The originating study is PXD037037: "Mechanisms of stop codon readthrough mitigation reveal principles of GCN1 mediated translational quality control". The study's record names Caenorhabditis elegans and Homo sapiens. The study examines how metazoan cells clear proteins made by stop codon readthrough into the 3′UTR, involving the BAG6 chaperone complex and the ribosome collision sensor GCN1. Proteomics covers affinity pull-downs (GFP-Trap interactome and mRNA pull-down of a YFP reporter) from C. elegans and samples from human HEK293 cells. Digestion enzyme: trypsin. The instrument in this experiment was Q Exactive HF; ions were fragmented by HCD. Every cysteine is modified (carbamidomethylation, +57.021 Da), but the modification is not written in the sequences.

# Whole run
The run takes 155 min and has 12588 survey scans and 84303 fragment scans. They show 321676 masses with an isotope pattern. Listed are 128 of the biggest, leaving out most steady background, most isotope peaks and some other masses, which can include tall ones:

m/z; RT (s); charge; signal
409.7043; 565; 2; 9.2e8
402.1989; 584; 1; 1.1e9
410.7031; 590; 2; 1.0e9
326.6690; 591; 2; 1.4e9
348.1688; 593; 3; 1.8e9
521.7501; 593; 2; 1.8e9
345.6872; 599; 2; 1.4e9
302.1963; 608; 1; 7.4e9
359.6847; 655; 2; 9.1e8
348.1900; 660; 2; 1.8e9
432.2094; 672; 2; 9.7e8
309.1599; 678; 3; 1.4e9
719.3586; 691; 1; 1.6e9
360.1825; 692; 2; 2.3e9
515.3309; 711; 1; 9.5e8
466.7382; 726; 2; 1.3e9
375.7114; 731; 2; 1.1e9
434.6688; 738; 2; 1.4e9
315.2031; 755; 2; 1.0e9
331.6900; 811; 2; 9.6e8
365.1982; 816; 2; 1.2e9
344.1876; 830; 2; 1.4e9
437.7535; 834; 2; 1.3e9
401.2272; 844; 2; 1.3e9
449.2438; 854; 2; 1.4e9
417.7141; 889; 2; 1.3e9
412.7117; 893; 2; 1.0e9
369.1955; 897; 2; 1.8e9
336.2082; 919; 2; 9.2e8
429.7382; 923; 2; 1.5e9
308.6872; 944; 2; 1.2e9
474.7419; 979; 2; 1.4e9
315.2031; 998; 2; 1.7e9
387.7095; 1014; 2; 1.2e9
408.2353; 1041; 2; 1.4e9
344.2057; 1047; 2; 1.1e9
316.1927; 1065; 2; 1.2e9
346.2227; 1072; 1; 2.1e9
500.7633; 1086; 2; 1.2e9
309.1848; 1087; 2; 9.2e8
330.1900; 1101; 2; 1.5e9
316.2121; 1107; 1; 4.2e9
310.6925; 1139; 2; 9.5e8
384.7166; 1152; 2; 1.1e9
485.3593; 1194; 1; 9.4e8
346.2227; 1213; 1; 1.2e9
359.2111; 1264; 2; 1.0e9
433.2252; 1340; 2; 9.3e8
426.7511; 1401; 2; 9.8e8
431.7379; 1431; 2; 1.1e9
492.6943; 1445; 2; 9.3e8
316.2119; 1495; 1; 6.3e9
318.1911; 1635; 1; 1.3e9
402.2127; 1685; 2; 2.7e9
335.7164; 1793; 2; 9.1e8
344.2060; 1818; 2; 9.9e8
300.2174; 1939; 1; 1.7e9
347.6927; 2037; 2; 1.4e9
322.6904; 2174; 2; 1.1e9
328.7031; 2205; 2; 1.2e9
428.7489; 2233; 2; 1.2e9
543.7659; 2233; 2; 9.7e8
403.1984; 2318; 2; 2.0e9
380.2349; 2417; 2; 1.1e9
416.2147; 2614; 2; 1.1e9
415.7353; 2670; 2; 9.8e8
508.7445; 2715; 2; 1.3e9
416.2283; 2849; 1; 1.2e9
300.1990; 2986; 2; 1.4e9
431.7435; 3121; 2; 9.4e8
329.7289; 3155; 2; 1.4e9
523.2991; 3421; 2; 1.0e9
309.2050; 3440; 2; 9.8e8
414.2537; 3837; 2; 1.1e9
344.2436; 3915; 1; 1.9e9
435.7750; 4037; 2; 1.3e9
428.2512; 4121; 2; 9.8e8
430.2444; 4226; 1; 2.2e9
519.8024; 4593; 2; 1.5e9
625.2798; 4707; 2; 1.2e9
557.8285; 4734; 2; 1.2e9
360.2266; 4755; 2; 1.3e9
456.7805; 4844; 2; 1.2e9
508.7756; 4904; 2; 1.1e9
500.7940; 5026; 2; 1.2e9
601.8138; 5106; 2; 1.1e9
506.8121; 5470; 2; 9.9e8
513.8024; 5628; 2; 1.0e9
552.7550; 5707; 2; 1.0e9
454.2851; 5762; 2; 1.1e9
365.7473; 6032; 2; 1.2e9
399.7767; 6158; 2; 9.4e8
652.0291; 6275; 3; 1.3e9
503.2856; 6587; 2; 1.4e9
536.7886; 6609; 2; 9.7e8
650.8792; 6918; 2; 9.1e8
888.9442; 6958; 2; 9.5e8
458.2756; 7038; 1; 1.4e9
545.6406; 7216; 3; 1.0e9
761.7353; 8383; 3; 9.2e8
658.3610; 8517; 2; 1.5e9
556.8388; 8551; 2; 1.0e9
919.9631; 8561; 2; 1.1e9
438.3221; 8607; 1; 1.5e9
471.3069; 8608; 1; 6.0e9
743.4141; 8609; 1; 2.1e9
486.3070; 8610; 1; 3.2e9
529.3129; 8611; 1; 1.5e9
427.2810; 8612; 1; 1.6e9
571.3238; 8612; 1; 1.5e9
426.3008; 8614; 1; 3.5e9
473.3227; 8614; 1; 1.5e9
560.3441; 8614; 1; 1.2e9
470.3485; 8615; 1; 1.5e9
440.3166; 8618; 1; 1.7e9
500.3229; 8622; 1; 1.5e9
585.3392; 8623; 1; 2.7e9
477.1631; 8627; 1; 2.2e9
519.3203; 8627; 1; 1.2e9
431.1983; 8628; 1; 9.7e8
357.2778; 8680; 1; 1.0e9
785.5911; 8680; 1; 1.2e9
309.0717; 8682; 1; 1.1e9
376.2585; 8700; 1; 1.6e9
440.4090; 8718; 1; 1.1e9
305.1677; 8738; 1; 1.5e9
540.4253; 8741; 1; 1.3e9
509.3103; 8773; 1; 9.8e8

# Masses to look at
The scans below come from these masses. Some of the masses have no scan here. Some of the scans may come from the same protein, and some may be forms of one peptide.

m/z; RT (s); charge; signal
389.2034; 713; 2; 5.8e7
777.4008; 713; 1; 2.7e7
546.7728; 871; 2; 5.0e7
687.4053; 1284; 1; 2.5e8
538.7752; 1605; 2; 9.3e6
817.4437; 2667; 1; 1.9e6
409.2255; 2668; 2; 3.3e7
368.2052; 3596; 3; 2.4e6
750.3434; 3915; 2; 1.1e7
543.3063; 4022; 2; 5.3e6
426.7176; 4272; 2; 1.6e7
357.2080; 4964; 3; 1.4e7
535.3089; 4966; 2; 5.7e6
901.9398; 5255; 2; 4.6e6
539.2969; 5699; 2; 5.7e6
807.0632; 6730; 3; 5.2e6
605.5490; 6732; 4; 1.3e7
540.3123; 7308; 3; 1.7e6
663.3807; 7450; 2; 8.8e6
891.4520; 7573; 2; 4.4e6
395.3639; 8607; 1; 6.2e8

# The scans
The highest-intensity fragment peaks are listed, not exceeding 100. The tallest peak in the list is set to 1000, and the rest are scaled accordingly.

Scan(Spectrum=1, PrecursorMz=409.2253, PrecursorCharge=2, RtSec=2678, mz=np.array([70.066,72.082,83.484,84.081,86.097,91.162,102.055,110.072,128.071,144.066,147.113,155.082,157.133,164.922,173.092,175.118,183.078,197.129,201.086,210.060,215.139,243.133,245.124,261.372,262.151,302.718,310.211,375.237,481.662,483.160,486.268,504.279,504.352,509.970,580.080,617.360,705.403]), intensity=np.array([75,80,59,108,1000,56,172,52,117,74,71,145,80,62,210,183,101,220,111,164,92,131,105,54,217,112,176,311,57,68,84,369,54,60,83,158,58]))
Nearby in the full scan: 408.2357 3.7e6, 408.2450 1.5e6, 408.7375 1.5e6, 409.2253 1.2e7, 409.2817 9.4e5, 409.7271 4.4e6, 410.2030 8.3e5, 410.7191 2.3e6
Top hit: EALELSR [good]
Protein: ATPase family AAA domain-containing protein 3 (atad-3, Q20748)
Fragment ions: 86.097: Imm-L/I, 102.055: a1, 173.092: a2, 175.118: y1, 183.078: b2-H2O, 201.086: b2, 215.139: internal-LE-CO, 243.133: internal-LE, 245.124: y2-NH3, 262.151: y2, 375.237: y3, 486.268: y4-H2O, 504.279: y4, 617.360: y5

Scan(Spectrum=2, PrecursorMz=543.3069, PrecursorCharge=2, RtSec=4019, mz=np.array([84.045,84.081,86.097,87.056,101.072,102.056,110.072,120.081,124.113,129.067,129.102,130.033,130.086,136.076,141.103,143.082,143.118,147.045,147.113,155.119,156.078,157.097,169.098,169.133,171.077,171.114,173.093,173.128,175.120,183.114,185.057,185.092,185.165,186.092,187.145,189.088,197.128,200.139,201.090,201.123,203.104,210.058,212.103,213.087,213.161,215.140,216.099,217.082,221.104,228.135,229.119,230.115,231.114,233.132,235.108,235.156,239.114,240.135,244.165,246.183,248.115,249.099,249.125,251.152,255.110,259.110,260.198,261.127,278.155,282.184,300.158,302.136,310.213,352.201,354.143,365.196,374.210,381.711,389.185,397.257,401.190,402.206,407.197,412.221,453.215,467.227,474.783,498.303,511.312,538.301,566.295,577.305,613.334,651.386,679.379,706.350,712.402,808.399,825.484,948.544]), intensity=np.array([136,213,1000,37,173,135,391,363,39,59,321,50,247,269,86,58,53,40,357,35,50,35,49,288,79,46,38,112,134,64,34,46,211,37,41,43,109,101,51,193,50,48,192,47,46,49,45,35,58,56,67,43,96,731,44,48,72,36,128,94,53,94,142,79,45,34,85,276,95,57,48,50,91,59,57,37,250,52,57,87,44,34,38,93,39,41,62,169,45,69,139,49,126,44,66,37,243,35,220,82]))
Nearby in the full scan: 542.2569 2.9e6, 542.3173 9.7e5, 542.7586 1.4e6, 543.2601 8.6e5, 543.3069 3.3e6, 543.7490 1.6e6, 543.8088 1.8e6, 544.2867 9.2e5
Top hit: M(ox)LLVDTHLK [firm]
Protein: glutamate synthase (NADH) (CELE_W07E11.1, K8F7V7)
Fragment ions: 84.081: Imm-K-NH3, 86.097: Imm-L/I, 110.072: Imm-H, 129.102: y1-H2O, 130.086: y1-NH3, 147.113: y1, 197.128: b2-CH4SO, 233.132: a2, 260.198: y2, 261.127: b2, 310.213: b3-CH4SO, 352.201: internal-THL, 354.143: internal-DTH, 374.210: b3, 397.257: y3, 467.227: internal-DTHL, 498.303: y4, 613.334: y5, 712.402: y6, 808.399: b7-H2O, 825.484: y7

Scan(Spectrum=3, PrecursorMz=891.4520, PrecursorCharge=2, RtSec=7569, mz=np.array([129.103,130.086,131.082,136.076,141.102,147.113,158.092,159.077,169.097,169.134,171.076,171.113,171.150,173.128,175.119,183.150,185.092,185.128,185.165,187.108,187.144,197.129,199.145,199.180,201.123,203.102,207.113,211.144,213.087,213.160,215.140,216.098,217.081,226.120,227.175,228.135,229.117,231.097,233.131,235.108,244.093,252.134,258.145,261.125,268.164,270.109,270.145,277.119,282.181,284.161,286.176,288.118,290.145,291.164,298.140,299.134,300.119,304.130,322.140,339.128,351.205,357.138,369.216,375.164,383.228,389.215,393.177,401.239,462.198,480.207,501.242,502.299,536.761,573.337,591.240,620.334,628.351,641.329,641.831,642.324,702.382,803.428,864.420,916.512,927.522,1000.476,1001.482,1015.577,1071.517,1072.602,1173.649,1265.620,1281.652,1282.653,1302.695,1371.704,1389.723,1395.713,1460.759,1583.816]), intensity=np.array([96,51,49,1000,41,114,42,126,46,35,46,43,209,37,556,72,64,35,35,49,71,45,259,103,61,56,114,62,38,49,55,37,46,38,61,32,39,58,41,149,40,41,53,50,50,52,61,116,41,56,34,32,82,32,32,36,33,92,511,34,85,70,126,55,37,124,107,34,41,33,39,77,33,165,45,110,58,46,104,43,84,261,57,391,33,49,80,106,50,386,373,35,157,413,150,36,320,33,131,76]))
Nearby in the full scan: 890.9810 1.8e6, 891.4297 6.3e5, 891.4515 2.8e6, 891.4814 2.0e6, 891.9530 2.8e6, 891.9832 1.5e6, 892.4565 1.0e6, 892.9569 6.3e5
Top hit: SAYASETGVLTEAIVDR [firm]
Protein: ATPase family AAA domain-containing protein 3 (atad-3, Q20748)
Fragment ions: 131.082: a2, 136.076: Imm-Y, 158.092: y1-NH3, 159.077: b2, 175.119: y1, 185.128: internal-AI, 185.165: internal-VL-CO, 187.144: internal-LT-CO, 197.129: internal-LT-H2O, 203.102: internal-ET-CO, 207.113: internal-AY-CO, 213.087: internal-ET-H2O, 213.160: internal-VL, 215.140: internal-LT, 217.081: internal-SE, 231.097: internal-ET, 235.108: internal-AY, 258.145: internal-TGV, 270.109: internal-ASE-H2O, 288.118: internal-ASE, 290.145: y2, 304.130: b3-H2O, 322.140: b3, 375.164: b4-H2O, 389.215: y3, 393.177: b4, 462.198: b5-H2O, 480.207: b5, 502.299: y4, 573.337: y5, 591.240: b6-H2O, 702.382: y6, 803.428: y7, 916.512: y8, 1015.577: y9, 1072.602: y10, 1173.649: y11, 1302.695: y12, 1371.704: y13-H2O, 1389.723: y13, 1460.759: y14

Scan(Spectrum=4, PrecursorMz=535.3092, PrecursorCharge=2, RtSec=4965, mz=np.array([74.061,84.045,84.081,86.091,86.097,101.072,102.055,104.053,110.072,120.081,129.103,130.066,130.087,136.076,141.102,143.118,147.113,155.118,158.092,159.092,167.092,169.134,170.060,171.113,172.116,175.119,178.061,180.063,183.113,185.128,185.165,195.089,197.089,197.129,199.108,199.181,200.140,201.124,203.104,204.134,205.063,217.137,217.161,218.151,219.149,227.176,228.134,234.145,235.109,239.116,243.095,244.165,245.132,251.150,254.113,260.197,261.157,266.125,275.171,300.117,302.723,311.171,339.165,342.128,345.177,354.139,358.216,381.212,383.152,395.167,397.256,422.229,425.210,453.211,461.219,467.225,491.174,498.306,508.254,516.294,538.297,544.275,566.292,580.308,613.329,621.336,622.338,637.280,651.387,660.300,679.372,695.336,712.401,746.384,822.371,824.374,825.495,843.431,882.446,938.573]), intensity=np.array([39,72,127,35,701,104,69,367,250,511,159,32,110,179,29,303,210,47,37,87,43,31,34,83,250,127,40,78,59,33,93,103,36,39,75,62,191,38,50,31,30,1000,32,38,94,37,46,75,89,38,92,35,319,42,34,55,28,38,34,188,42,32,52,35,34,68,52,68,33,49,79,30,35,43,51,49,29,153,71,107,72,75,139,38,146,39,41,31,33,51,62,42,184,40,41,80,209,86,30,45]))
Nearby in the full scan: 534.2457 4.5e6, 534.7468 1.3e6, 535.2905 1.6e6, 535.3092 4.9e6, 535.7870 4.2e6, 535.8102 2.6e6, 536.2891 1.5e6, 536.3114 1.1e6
Against scan 2, the neutral mass is about 16.00 Da lighter. Shared peaks include scan 2's y1, y2, y3, y4, y5 and y6. Shifted by that mass: scan 2's b2 to 245.132, b3 to 358.216.
Top hit: MLLVDTHLK [firm]
Protein: glutamate synthase (NADH) (CELE_W07E11.1, K8F7V7)
Fragment ions: 74.061: Imm-T, 84.081: Imm-K-NH3, 86.097: Imm-L/I, 104.053: Imm-M, 110.072: Imm-H, 129.103: y1-H2O, 130.087: y1-NH3, 147.113: y1, 217.137: a2, 245.132: b2, 260.197: y2, 354.139: internal-DTH, 358.216: b3, 397.256: y3, 453.211: internal-VDTH, 467.225: internal-DTHL, 498.306: y4, 613.329: y5, 712.401: y6, 938.573: y8

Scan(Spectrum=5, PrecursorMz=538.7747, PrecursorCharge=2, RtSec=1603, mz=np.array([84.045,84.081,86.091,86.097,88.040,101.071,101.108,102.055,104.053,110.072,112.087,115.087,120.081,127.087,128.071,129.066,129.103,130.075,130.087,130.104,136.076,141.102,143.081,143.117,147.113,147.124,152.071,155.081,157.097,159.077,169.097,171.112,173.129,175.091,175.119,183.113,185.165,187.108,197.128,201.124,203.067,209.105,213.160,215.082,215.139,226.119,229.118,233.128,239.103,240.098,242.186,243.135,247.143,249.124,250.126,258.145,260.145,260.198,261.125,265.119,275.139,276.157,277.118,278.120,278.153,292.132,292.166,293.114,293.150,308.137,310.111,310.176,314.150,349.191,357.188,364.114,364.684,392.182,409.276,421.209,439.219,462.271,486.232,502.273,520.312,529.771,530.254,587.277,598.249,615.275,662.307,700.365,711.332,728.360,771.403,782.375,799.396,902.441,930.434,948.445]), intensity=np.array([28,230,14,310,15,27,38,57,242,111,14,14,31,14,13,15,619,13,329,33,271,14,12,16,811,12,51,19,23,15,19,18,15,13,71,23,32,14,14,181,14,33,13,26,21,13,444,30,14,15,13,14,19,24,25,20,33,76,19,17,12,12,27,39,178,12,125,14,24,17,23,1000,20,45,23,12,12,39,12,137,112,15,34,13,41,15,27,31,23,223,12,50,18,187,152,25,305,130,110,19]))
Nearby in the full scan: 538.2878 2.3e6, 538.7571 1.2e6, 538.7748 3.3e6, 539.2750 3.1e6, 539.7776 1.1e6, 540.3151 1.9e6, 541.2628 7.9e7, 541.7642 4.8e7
Top hit: RAEEELAMK [firm]
Protein: ATPase family AAA domain-containing protein 3 (atad-3, Q20748)
Fragment ions: 84.045: Imm-E-H2O, 84.081: Imm-K-NH3, 86.097: Imm-L/I, 101.108: Imm-K, 102.055: Imm-E, 104.053: Imm-M, 112.087: Imm-R-NH3, 129.103: y1-H2O, 130.087: y1-NH3, 147.113: y1, 260.145: y2-H2O, 261.125: y2-NH3, 278.153: y2, 308.137: b5++, 349.191: y3, 357.188: b3, 364.684: b6++, 462.271: y4, 486.232: b4, 529.771: precursor-H2O++, 530.254: precursor-NH3++, 587.277: a5, 598.249: b5-NH3, 615.275: b5, 700.365: a6, 711.332: b6-NH3, 728.360: b6, 771.403: a7, 782.375: b7-NH3, 799.396: b7, 902.441: y8-H2O, 930.434: b8

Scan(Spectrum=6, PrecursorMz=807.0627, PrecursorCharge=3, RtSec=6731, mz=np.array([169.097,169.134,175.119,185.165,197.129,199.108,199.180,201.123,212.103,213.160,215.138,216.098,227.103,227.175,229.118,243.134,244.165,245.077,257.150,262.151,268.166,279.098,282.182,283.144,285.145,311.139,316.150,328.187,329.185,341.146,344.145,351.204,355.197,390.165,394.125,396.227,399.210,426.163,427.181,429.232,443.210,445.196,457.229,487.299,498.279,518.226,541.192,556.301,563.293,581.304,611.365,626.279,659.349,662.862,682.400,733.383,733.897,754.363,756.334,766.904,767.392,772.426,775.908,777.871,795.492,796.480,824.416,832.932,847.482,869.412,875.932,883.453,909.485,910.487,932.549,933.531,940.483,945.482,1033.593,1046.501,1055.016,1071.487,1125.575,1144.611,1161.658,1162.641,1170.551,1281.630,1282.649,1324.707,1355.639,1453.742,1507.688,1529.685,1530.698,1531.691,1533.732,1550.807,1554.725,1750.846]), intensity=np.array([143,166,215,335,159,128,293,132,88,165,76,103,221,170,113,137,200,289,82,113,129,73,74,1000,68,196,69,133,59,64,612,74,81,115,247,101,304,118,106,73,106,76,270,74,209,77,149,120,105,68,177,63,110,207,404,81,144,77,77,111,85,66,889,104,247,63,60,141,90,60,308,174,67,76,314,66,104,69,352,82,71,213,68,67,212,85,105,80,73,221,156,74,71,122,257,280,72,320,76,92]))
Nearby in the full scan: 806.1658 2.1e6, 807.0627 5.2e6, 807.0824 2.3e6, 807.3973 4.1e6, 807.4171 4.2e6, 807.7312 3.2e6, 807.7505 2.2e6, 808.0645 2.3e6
Top hit: FYDDLTNPEYQTHLALVHSR [firm]
Protein: glutamate synthase (NADH) (CELE_W07E11.1, K8F7V7)
Fragment ions: 175.119: y1, 197.129: internal-LT-H2O, 199.108: internal-PE-CO, 201.123: internal-DL-CO, 212.103: internal-NP, 215.138: internal-LT, 216.098: internal-TN, 227.103: internal-PE, 229.118: internal-DL, 262.151: y2, 279.098: internal-YD, 283.144: a2, 311.139: b2, 329.185: internal-LTN, 341.146: internal-NPE, 344.145: internal-DDL, 390.165: internal-PEY, 394.125: internal-YDD, 399.210: y3, 426.163: b3, 445.196: internal-DDLT, 498.279: y4, 518.226: internal-PEYQ, 541.192: b4, 611.365: y5, 662.862: y11++, 682.400: y6, 756.334: internal-PEYQTH, 766.904: y13-H2O++, 767.392: y13-NH3++, 775.908: y13++, 795.492: y7, 824.416: y14-NH3++, 832.932: y14++, 883.453: y15++, 932.549: y8, 1033.593: y9, 1046.501: y18-NH3++, 1055.016: y18++, 1144.611: y10-NH3, 1161.658: y10, 1324.707: y11, 1453.742: y12, 1550.807: y13
Further peaks fit a co-eluting peptide: LVDEVIPVAQGQVGNQHFDEPK, charge 3, m/z 807.08; its peaks: 213.160: b2, 244.165: y2, 328.187: b3, 457.229: b4, 556.301: b5, 1071.487: y9, 1170.551: y10, 1355.639: y12, 1554.725: y14, 1750.846: y16

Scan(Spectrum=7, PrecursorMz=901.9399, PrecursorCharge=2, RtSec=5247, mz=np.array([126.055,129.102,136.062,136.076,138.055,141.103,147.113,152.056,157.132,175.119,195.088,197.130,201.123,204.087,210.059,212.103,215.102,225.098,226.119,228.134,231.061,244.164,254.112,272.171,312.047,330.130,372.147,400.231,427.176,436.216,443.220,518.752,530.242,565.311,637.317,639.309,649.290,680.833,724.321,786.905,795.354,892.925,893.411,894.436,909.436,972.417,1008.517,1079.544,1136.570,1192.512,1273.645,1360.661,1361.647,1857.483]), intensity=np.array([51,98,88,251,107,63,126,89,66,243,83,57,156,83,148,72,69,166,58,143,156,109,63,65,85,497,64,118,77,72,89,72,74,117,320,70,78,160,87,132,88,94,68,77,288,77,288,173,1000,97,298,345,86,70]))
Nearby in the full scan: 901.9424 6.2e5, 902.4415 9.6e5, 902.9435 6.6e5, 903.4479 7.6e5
Top hit: DDVLSHGAVTNEYLNR [firm]
Protein: glutamate synthase (NADH) (CELE_W07E11.1, K8F7V7)
Fragment ions: 136.076: Imm-Y, 175.119: y1, 195.088: internal-HG, 201.123: internal-LS, 215.102: internal-DV, 225.098: internal-SH, 228.134: internal-LN, 231.061: b2, 330.130: b3, 443.220: b4, 530.242: b5, 565.311: y4, 637.317: y11++, 649.290: b6-H2O, 680.833: y12++, 724.321: b7, 786.905: y14++, 795.354: b8, 892.925: precursor-H2O++, 893.411: precursor-NH3++, 894.436: b9, 909.436: y7, 1008.517: y8, 1079.544: y9, 1136.570: y10, 1273.645: y11, 1360.661: y12

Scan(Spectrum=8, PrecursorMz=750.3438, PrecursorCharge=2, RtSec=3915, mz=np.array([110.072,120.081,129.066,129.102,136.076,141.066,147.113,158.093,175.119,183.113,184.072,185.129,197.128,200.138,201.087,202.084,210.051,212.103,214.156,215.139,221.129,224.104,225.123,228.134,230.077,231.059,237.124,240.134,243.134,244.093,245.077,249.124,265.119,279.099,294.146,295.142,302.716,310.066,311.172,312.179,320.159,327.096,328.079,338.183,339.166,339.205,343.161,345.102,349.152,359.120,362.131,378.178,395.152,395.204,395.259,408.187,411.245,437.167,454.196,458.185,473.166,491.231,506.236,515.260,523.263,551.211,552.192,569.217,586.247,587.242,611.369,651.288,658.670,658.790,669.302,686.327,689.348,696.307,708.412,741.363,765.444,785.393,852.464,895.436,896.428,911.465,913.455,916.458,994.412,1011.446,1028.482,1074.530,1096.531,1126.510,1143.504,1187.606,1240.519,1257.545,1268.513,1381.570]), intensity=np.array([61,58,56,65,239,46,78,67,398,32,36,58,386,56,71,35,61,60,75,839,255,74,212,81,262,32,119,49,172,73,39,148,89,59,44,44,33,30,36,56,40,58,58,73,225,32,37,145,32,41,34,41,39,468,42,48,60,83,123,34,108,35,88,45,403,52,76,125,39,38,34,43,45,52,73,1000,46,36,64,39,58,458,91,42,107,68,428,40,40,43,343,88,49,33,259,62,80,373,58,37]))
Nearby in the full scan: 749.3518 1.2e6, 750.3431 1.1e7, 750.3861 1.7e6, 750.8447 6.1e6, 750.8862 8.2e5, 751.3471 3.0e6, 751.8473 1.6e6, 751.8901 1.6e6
Top hit: ELNDDQVYQGYR [firm]
Protein: glutamate synthase (NADH) (CELE_W07E11.1, K8F7V7)
Fragment ions: 136.076: Imm-Y, 158.093: y1-NH3, 175.119: y1, 200.138: internal-LN-CO, 202.084: internal-ND-CO, 215.139: a2, 225.123: b2-H2O, 228.134: internal-LN, 230.077: internal-ND, 231.059: internal-DD, 243.134: b2, 244.093: internal-DQ, 338.183: y2, 339.166: b3-H2O, 343.161: internal-LND, 345.102: internal-NDD, 349.152: internal-YQG, 359.120: internal-DDQ, 378.178: y3-NH3, 395.204: y3, 454.196: b4-H2O, 458.185: internal-LNDD, 473.166: internal-NDDQ, 506.236: y4-NH3, 523.263: y4, 569.217: b5-H2O, 669.302: y5-NH3, 686.327: y5, 785.393: y6, 896.428: y7-NH3, 913.455: y7, 1011.446: y8-NH3, 1028.482: y8, 1143.504: y9, 1240.519: y10-NH3, 1257.545: y10

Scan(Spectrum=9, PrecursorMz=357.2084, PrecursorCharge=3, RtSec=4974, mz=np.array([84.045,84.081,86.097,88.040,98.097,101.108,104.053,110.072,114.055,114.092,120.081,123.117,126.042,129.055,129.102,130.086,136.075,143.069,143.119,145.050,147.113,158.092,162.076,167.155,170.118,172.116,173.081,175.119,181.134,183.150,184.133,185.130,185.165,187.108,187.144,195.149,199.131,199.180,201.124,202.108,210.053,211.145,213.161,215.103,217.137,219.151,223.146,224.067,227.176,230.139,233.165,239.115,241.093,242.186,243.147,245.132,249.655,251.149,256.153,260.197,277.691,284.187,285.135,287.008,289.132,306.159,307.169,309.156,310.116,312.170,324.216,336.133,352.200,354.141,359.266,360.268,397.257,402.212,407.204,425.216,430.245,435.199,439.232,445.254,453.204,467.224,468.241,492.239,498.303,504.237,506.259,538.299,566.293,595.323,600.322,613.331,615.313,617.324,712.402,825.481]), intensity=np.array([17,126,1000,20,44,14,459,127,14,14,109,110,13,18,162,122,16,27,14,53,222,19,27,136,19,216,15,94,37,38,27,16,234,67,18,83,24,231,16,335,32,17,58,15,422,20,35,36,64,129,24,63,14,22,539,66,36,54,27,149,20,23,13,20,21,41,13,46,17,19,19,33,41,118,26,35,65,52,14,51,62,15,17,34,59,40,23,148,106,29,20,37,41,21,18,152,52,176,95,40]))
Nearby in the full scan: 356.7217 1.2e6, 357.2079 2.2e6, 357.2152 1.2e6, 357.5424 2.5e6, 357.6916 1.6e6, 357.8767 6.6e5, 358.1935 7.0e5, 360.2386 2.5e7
The same neutral mass as scan 4, at another charge and at about the same time. Shared peaks include that scan's b2, y1, y2, y3, y4, y5 and y6.
Top hit: MLLVDTHLK [firm]
Protein: glutamate synthase (NADH) (CELE_W07E11.1, K8F7V7)
Fragment ions: 84.081: Imm-K-NH3, 86.097: Imm-L/I, 88.040: Imm-D, 101.108: Imm-K, 104.053: Imm-M, 110.072: Imm-H, 129.102: y1-H2O, 130.086: y1-NH3, 147.113: y1, 199.131: y3++, 217.137: a2, 242.186: y2-H2O, 245.132: b2, 249.655: y4++, 260.197: y2, 307.169: y5++, 336.133: internal-DTH-H2O, 352.200: internal-THL, 354.141: internal-DTH, 397.257: y3, 467.224: internal-DTHL, 498.303: y4, 595.323: y5-H2O, 613.331: y5, 712.402: y6, 825.481: y7

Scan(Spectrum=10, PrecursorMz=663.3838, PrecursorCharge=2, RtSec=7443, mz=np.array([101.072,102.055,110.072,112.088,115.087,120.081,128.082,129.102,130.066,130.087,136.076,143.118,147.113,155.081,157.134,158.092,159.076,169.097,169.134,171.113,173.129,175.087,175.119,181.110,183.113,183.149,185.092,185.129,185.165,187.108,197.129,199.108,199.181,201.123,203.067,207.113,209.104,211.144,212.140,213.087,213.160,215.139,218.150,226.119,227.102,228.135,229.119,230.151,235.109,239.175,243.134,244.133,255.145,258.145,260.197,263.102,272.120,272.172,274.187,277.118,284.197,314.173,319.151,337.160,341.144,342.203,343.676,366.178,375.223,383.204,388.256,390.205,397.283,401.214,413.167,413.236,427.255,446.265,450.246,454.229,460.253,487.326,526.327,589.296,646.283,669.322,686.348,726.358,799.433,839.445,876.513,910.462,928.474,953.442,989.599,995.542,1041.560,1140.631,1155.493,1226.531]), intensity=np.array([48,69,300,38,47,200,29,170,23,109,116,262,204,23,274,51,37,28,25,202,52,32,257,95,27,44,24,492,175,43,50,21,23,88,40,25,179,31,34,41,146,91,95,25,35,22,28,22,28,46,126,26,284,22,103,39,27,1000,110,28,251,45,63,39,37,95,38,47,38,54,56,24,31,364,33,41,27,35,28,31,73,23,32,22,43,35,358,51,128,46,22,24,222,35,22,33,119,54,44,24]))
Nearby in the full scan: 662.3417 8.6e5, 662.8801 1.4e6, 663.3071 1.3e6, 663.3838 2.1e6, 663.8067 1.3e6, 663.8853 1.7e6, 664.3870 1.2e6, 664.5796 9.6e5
Top hit: HAQIFEIVGLAK [firm]
Protein: glutamate synthase (NADH) (CELE_W07E11.1, K8F7V7)
Fragment ions: 101.072: Imm-Q, 102.055: Imm-E, 110.072: Imm-H, 120.081: Imm-F, 129.102: y1-H2O, 130.087: y1-NH3, 147.113: y1, 181.110: a2, 201.123: y2-NH3, 209.104: b2, 218.150: y2, 319.151: b3-H2O, 337.160: b3, 388.256: y4, 450.246: b4, 487.326: y5, 726.358: b6, 839.445: b7, 876.513: y8, 989.599: y9, 995.542: b9

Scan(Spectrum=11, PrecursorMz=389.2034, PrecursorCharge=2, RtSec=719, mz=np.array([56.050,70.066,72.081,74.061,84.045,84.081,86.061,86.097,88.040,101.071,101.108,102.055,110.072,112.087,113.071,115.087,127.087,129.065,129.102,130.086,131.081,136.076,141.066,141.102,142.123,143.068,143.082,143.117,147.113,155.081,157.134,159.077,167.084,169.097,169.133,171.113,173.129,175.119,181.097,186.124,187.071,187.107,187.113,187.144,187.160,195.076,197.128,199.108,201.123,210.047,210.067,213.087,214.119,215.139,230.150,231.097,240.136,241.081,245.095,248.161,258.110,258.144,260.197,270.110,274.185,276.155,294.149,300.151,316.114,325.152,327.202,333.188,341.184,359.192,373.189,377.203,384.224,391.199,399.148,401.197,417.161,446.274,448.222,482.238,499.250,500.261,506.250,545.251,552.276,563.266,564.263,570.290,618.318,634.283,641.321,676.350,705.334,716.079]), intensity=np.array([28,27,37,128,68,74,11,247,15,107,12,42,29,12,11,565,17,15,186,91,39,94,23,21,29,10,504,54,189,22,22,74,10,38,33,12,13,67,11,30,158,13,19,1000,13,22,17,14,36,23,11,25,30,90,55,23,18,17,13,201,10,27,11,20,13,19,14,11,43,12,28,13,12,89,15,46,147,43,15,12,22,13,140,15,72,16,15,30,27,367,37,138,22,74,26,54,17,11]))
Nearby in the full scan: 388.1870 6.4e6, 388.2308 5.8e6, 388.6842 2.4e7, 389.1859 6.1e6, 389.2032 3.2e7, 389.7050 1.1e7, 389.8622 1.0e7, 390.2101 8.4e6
Top hit: TLGEETK [firm]
Protein: ATPase family AAA domain-containing protein 3 (atad-3, Q20748) (or a close relative)
Fragment ions: 74.061: a1, 84.045: Imm-E-H2O, 84.081: Imm-K-NH3, 86.097: Imm-L/I, 101.108: Imm-K, 102.055: Imm-E, 129.102: y1-H2O, 130.086: y1-NH3, 143.117: internal-LG-CO, 147.113: y1, 159.077: internal-GE-CO, 171.113: internal-LG, 187.071: internal-GE, 187.144: a2, 197.128: b2-H2O, 213.087: internal-ET-H2O, 215.139: b2, 230.150: y2-H2O, 231.097: internal-ET, 248.161: y2, 316.114: internal-GEE, 359.192: y3-H2O, 377.203: y3, 417.161: internal-GEET, 506.250: y4, 545.251: y5-H2O, 563.266: y5, 676.350: y6

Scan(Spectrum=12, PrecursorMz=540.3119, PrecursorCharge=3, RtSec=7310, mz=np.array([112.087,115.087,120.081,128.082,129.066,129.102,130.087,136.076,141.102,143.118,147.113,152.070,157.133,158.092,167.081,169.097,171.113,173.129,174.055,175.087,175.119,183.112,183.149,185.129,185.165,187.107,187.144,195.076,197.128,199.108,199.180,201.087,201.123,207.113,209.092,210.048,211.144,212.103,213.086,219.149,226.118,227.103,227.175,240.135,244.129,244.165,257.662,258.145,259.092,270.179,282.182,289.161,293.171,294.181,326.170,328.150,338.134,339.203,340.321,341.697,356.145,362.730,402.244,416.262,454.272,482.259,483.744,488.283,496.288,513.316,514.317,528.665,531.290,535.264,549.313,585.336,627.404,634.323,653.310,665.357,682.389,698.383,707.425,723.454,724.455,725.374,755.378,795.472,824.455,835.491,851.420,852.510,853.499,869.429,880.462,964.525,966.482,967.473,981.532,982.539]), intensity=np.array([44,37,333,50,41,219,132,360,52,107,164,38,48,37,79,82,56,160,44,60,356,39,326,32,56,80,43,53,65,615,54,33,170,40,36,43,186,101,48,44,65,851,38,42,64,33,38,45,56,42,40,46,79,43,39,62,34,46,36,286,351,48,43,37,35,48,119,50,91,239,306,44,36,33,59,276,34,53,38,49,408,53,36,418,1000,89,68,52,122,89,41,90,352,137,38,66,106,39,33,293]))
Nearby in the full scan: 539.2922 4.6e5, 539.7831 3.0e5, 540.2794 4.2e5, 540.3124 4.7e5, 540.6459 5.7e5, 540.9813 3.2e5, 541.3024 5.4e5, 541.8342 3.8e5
Top hit: KDPLN(deam)GVVLPPALER [good]
Protein: ATPase family AAA domain-containing protein 3 (atad-3, Q20748)
Fragment ions: 112.087: Imm-R-NH3, 158.092: y1-NH3, 175.119: y1, 226.118: b2-H2O, 227.103: b2-NH3, 244.129: b2, 282.182: internal-PAL, 293.171: y5++, 326.170: internal-DPL, 341.697: y6++, 482.259: internal-PLN(deam)GV, 488.283: y4, 585.336: y5, 665.357: y6-NH3, 682.389: y6, 795.472: y7, 824.455: b8

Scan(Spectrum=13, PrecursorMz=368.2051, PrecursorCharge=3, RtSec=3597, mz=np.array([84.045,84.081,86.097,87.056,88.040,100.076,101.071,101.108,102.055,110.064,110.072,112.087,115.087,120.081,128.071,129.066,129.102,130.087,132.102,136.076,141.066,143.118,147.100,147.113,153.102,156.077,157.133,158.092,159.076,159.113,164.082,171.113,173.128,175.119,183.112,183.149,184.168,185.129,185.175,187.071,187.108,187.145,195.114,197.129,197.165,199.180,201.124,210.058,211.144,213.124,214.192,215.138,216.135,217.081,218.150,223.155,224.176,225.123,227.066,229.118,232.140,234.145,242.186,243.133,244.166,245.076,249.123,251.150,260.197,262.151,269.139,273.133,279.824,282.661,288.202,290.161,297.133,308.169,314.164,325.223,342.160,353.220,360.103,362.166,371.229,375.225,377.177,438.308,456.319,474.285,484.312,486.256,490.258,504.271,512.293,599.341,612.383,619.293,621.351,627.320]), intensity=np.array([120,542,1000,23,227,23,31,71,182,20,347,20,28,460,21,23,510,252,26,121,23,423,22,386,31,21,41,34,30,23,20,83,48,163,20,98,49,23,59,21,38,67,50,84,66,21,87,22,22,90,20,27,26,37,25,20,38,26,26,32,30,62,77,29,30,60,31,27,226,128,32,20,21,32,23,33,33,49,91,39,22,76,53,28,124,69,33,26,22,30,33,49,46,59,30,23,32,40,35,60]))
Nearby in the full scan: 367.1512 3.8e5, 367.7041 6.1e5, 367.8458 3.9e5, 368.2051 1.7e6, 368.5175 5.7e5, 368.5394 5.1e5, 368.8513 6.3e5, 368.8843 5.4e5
Top hit: KIELDEDLK [firm]
Protein: glutamate synthase (NADH) (CELE_W07E11.1, K8F7V7)
Fragment ions: 84.045: Imm-E-H2O, 84.081: Imm-K-NH3, 86.097: Imm-L/I, 88.040: Imm-D, 101.108: a1, 102.055: Imm-E, 129.102: y1-H2O, 130.087: y1-NH3, 147.113: y1, 214.192: a2, 224.176: b2-H2O, 234.145: b4-NH3++, 242.186: b2, 260.197: y2, 353.220: b3-H2O, 360.103: internal-DED, 371.229: b3, 375.225: y3, 456.319: a4, 484.312: b4, 486.256: y4-H2O, 504.271: y4, 599.341: b5, 619.293: y5

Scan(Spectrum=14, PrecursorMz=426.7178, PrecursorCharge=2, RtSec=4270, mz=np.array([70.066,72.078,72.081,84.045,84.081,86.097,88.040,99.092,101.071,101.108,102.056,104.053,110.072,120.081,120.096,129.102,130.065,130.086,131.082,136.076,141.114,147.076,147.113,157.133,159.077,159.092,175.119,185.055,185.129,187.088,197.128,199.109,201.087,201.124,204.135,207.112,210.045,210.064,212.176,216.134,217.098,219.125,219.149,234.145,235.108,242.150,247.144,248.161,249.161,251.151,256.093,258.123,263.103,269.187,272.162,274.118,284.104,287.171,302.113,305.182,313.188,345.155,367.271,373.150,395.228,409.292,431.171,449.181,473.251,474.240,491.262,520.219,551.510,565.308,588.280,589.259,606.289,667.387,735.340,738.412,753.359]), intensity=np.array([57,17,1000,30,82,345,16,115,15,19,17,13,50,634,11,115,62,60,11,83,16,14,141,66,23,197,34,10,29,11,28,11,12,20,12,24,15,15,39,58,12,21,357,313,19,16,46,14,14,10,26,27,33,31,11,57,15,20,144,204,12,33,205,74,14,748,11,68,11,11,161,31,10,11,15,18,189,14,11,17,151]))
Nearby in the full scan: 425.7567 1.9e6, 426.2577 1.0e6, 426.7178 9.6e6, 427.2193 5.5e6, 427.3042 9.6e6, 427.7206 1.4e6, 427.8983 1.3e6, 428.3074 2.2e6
Top hit: VFDWASK [firm]
Protein: ATPase family AAA domain-containing protein 3 (atad-3, Q20748)
Fragment ions: 72.081: Imm-V, 84.081: Imm-K-NH3, 88.040: Imm-D, 101.108: Imm-K, 120.081: Imm-F, 129.102: y1-H2O, 130.086: y1-NH3, 131.082: internal-AS-CO, 147.113: y1, 159.077: internal-AS, 159.092: Imm-W, 216.134: y2-H2O, 219.149: a2, 234.145: y2, 235.108: internal-FD-CO, 247.144: b2, 258.123: internal-WA, 263.103: internal-FD, 274.118: internal-DW-CO, 287.171: y3-H2O, 302.113: internal-DW, 305.182: y3, 345.155: internal-WAS, 373.150: internal-DWA, 449.181: internal-FDW, 473.251: y4-H2O, 474.240: y4-NH3, 491.262: y4, 520.219: internal-FDWA, 588.280: y5-H2O, 589.259: y5-NH3, 606.289: y5, 735.340: y6-H2O, 753.359: y6

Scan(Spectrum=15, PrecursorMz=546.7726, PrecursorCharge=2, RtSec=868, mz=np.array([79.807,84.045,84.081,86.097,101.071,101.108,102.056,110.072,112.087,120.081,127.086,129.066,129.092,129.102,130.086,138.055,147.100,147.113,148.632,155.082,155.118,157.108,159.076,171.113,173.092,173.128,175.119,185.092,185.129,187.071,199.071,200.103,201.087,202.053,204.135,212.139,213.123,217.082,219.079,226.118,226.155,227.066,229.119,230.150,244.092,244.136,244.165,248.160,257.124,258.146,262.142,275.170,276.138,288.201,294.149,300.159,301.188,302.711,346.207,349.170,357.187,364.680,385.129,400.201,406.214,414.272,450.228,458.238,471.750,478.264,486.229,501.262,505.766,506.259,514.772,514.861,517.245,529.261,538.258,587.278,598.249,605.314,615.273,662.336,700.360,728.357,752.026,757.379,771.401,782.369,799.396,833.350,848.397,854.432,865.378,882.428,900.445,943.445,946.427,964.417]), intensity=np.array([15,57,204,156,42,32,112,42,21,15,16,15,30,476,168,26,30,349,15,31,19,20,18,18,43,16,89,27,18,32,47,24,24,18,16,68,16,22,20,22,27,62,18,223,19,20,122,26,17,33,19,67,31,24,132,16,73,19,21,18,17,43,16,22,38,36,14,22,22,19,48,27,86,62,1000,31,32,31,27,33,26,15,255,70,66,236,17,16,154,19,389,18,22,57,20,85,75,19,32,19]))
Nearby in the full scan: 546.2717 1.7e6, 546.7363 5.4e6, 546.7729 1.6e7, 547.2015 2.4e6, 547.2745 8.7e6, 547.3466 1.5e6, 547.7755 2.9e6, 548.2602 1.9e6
Against scan 5, this peptide measures about 16.00 Da heavier. Recurring here: that scan's b3, b4, b5, b6, b6++, b7 and y1. Shifted by that mass: scan 5's b8 to 946.427, y2 to 294.149, y4 to 478.264.
Top hit: RAEEELAM(ox)K [firm]
Protein: ATPase family AAA domain-containing protein 3 (atad-3, Q20748)
Fragment ions: 84.045: Imm-E-H2O, 84.081: Imm-K-NH3, 86.097: Imm-L/I, 101.108: Imm-K, 102.056: Imm-E, 112.087: Imm-R-NH3, 129.102: y1-H2O, 130.086: y1-NH3, 147.113: y1, 230.150: y2-CH4SO, 276.138: y2-H2O, 294.149: y2, 301.188: y3-CH4SO, 357.187: b3, 364.680: b6++, 400.201: b7++, 414.272: y4-CH4SO, 458.238: a4, 478.264: y4, 486.229: b4, 514.772: precursor-CH4SO++, 538.258: precursor-NH3++, 587.278: a5, 598.249: b5-NH3, 615.273: b5, 700.360: a6, 728.357: b6, 771.401: a7, 782.369: b7-NH3, 799.396: b7, 882.428: b8-CH4SO, 946.427: b8

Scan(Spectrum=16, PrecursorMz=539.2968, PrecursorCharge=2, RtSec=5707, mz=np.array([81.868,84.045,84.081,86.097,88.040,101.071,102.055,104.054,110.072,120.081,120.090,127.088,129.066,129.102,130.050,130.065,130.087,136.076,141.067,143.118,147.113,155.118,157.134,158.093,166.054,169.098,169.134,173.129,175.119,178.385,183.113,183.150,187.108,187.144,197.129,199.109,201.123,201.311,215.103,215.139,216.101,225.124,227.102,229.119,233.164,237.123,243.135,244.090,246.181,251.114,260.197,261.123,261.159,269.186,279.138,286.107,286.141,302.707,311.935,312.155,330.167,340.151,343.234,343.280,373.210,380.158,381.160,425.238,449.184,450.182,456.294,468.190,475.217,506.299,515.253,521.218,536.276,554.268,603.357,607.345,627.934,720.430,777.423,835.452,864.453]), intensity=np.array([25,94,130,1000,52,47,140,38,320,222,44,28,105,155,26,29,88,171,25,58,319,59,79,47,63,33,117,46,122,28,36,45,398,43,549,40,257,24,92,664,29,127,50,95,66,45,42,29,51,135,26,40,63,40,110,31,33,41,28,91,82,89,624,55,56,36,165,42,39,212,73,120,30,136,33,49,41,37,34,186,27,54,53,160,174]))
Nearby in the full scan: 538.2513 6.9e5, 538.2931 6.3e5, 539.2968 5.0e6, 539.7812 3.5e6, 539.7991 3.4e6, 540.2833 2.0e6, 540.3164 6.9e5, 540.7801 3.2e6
Top hit: EIDITYPVK [firm]
Protein: glutamate synthase (NADH) (CELE_W07E11.1, K8F7V7)
Fragment ions: 84.045: Imm-E-H2O, 84.081: Imm-K-NH3, 86.097: Imm-L/I, 88.040: Imm-D, 102.055: a1, 129.102: y1-H2O, 130.087: y1-NH3, 136.076: Imm-Y, 147.113: y1, 169.134: internal-PV-CO, 197.129: internal-PV, 201.123: internal-ID-CO, 215.139: a2, 225.124: b2-H2O, 229.119: internal-ID, 243.135: b2, 246.181: y2, 261.123: internal-YP, 330.167: a3, 340.151: b3-H2O, 343.234: y3, 506.299: y4, 607.345: y5, 720.430: y6, 835.452: y7

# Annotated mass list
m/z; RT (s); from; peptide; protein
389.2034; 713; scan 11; TLGEETK; atad-3 (or a close relative)
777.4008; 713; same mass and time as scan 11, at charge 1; TLGEETK; atad-3 (or a close relative)
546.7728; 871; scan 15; RAEEELAM(ox)K; atad-3
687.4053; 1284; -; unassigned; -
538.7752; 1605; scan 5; RAEEELAMK; atad-3
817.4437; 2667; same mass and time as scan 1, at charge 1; EALELSR; atad-3
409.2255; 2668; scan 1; EALELSR; atad-3
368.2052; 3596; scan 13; KIELDEDLK; glutamate synthase (NADH) (K8F7V7)
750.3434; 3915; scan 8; ELNDDQVYQGYR; glutamate synthase (NADH) (K8F7V7)
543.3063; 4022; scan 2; M(ox)LLVDTHLK; glutamate synthase (NADH) (K8F7V7)
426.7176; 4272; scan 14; VFDWASK; atad-3
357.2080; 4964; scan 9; MLLVDTHLK; glutamate synthase (NADH) (K8F7V7)
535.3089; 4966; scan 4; MLLVDTHLK; glutamate synthase (NADH) (K8F7V7)
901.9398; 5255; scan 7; DDVLSHGAVTNEYLNR; glutamate synthase (NADH) (K8F7V7)
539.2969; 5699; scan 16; EIDITYPVK; glutamate synthase (NADH) (K8F7V7)
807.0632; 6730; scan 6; FYDDLTNPEYQTHLALVHSR; glutamate synthase (NADH) (K8F7V7)
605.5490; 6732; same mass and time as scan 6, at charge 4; FYDDLTNPEYQTHLALVHSR; glutamate synthase (NADH) (K8F7V7)
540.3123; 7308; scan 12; KDPLN(deam)GVVLPPALER; atad-3
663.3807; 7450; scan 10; HAQIFEIVGLAK; glutamate synthase (NADH) (K8F7V7)
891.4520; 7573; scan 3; SAYASETGVLTEAIVDR; atad-3
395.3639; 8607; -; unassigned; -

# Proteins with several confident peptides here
- Scans 1, 3, 5, 11, 12, 14 and 15: 6 peptides of ATPase family AAA domain-containing protein 3 (atad-3, Q20748). These scans cover residues 70-76, 115-121, 137-145, 309-323, 392-398 and 539-555 of its 595 residues. 1 of the peptides could also come from a close relative.
- Scans 2, 4, 6, 7, 8, 9, 10, 13 and 16: 7 peptides of glutamate synthase (NADH) (CELE_W07E11.1, K8F7V7). These scans cover residues 216-235, 416-433, 458-473, 616-624, 735-746 and 770-781 of its 2185 residues.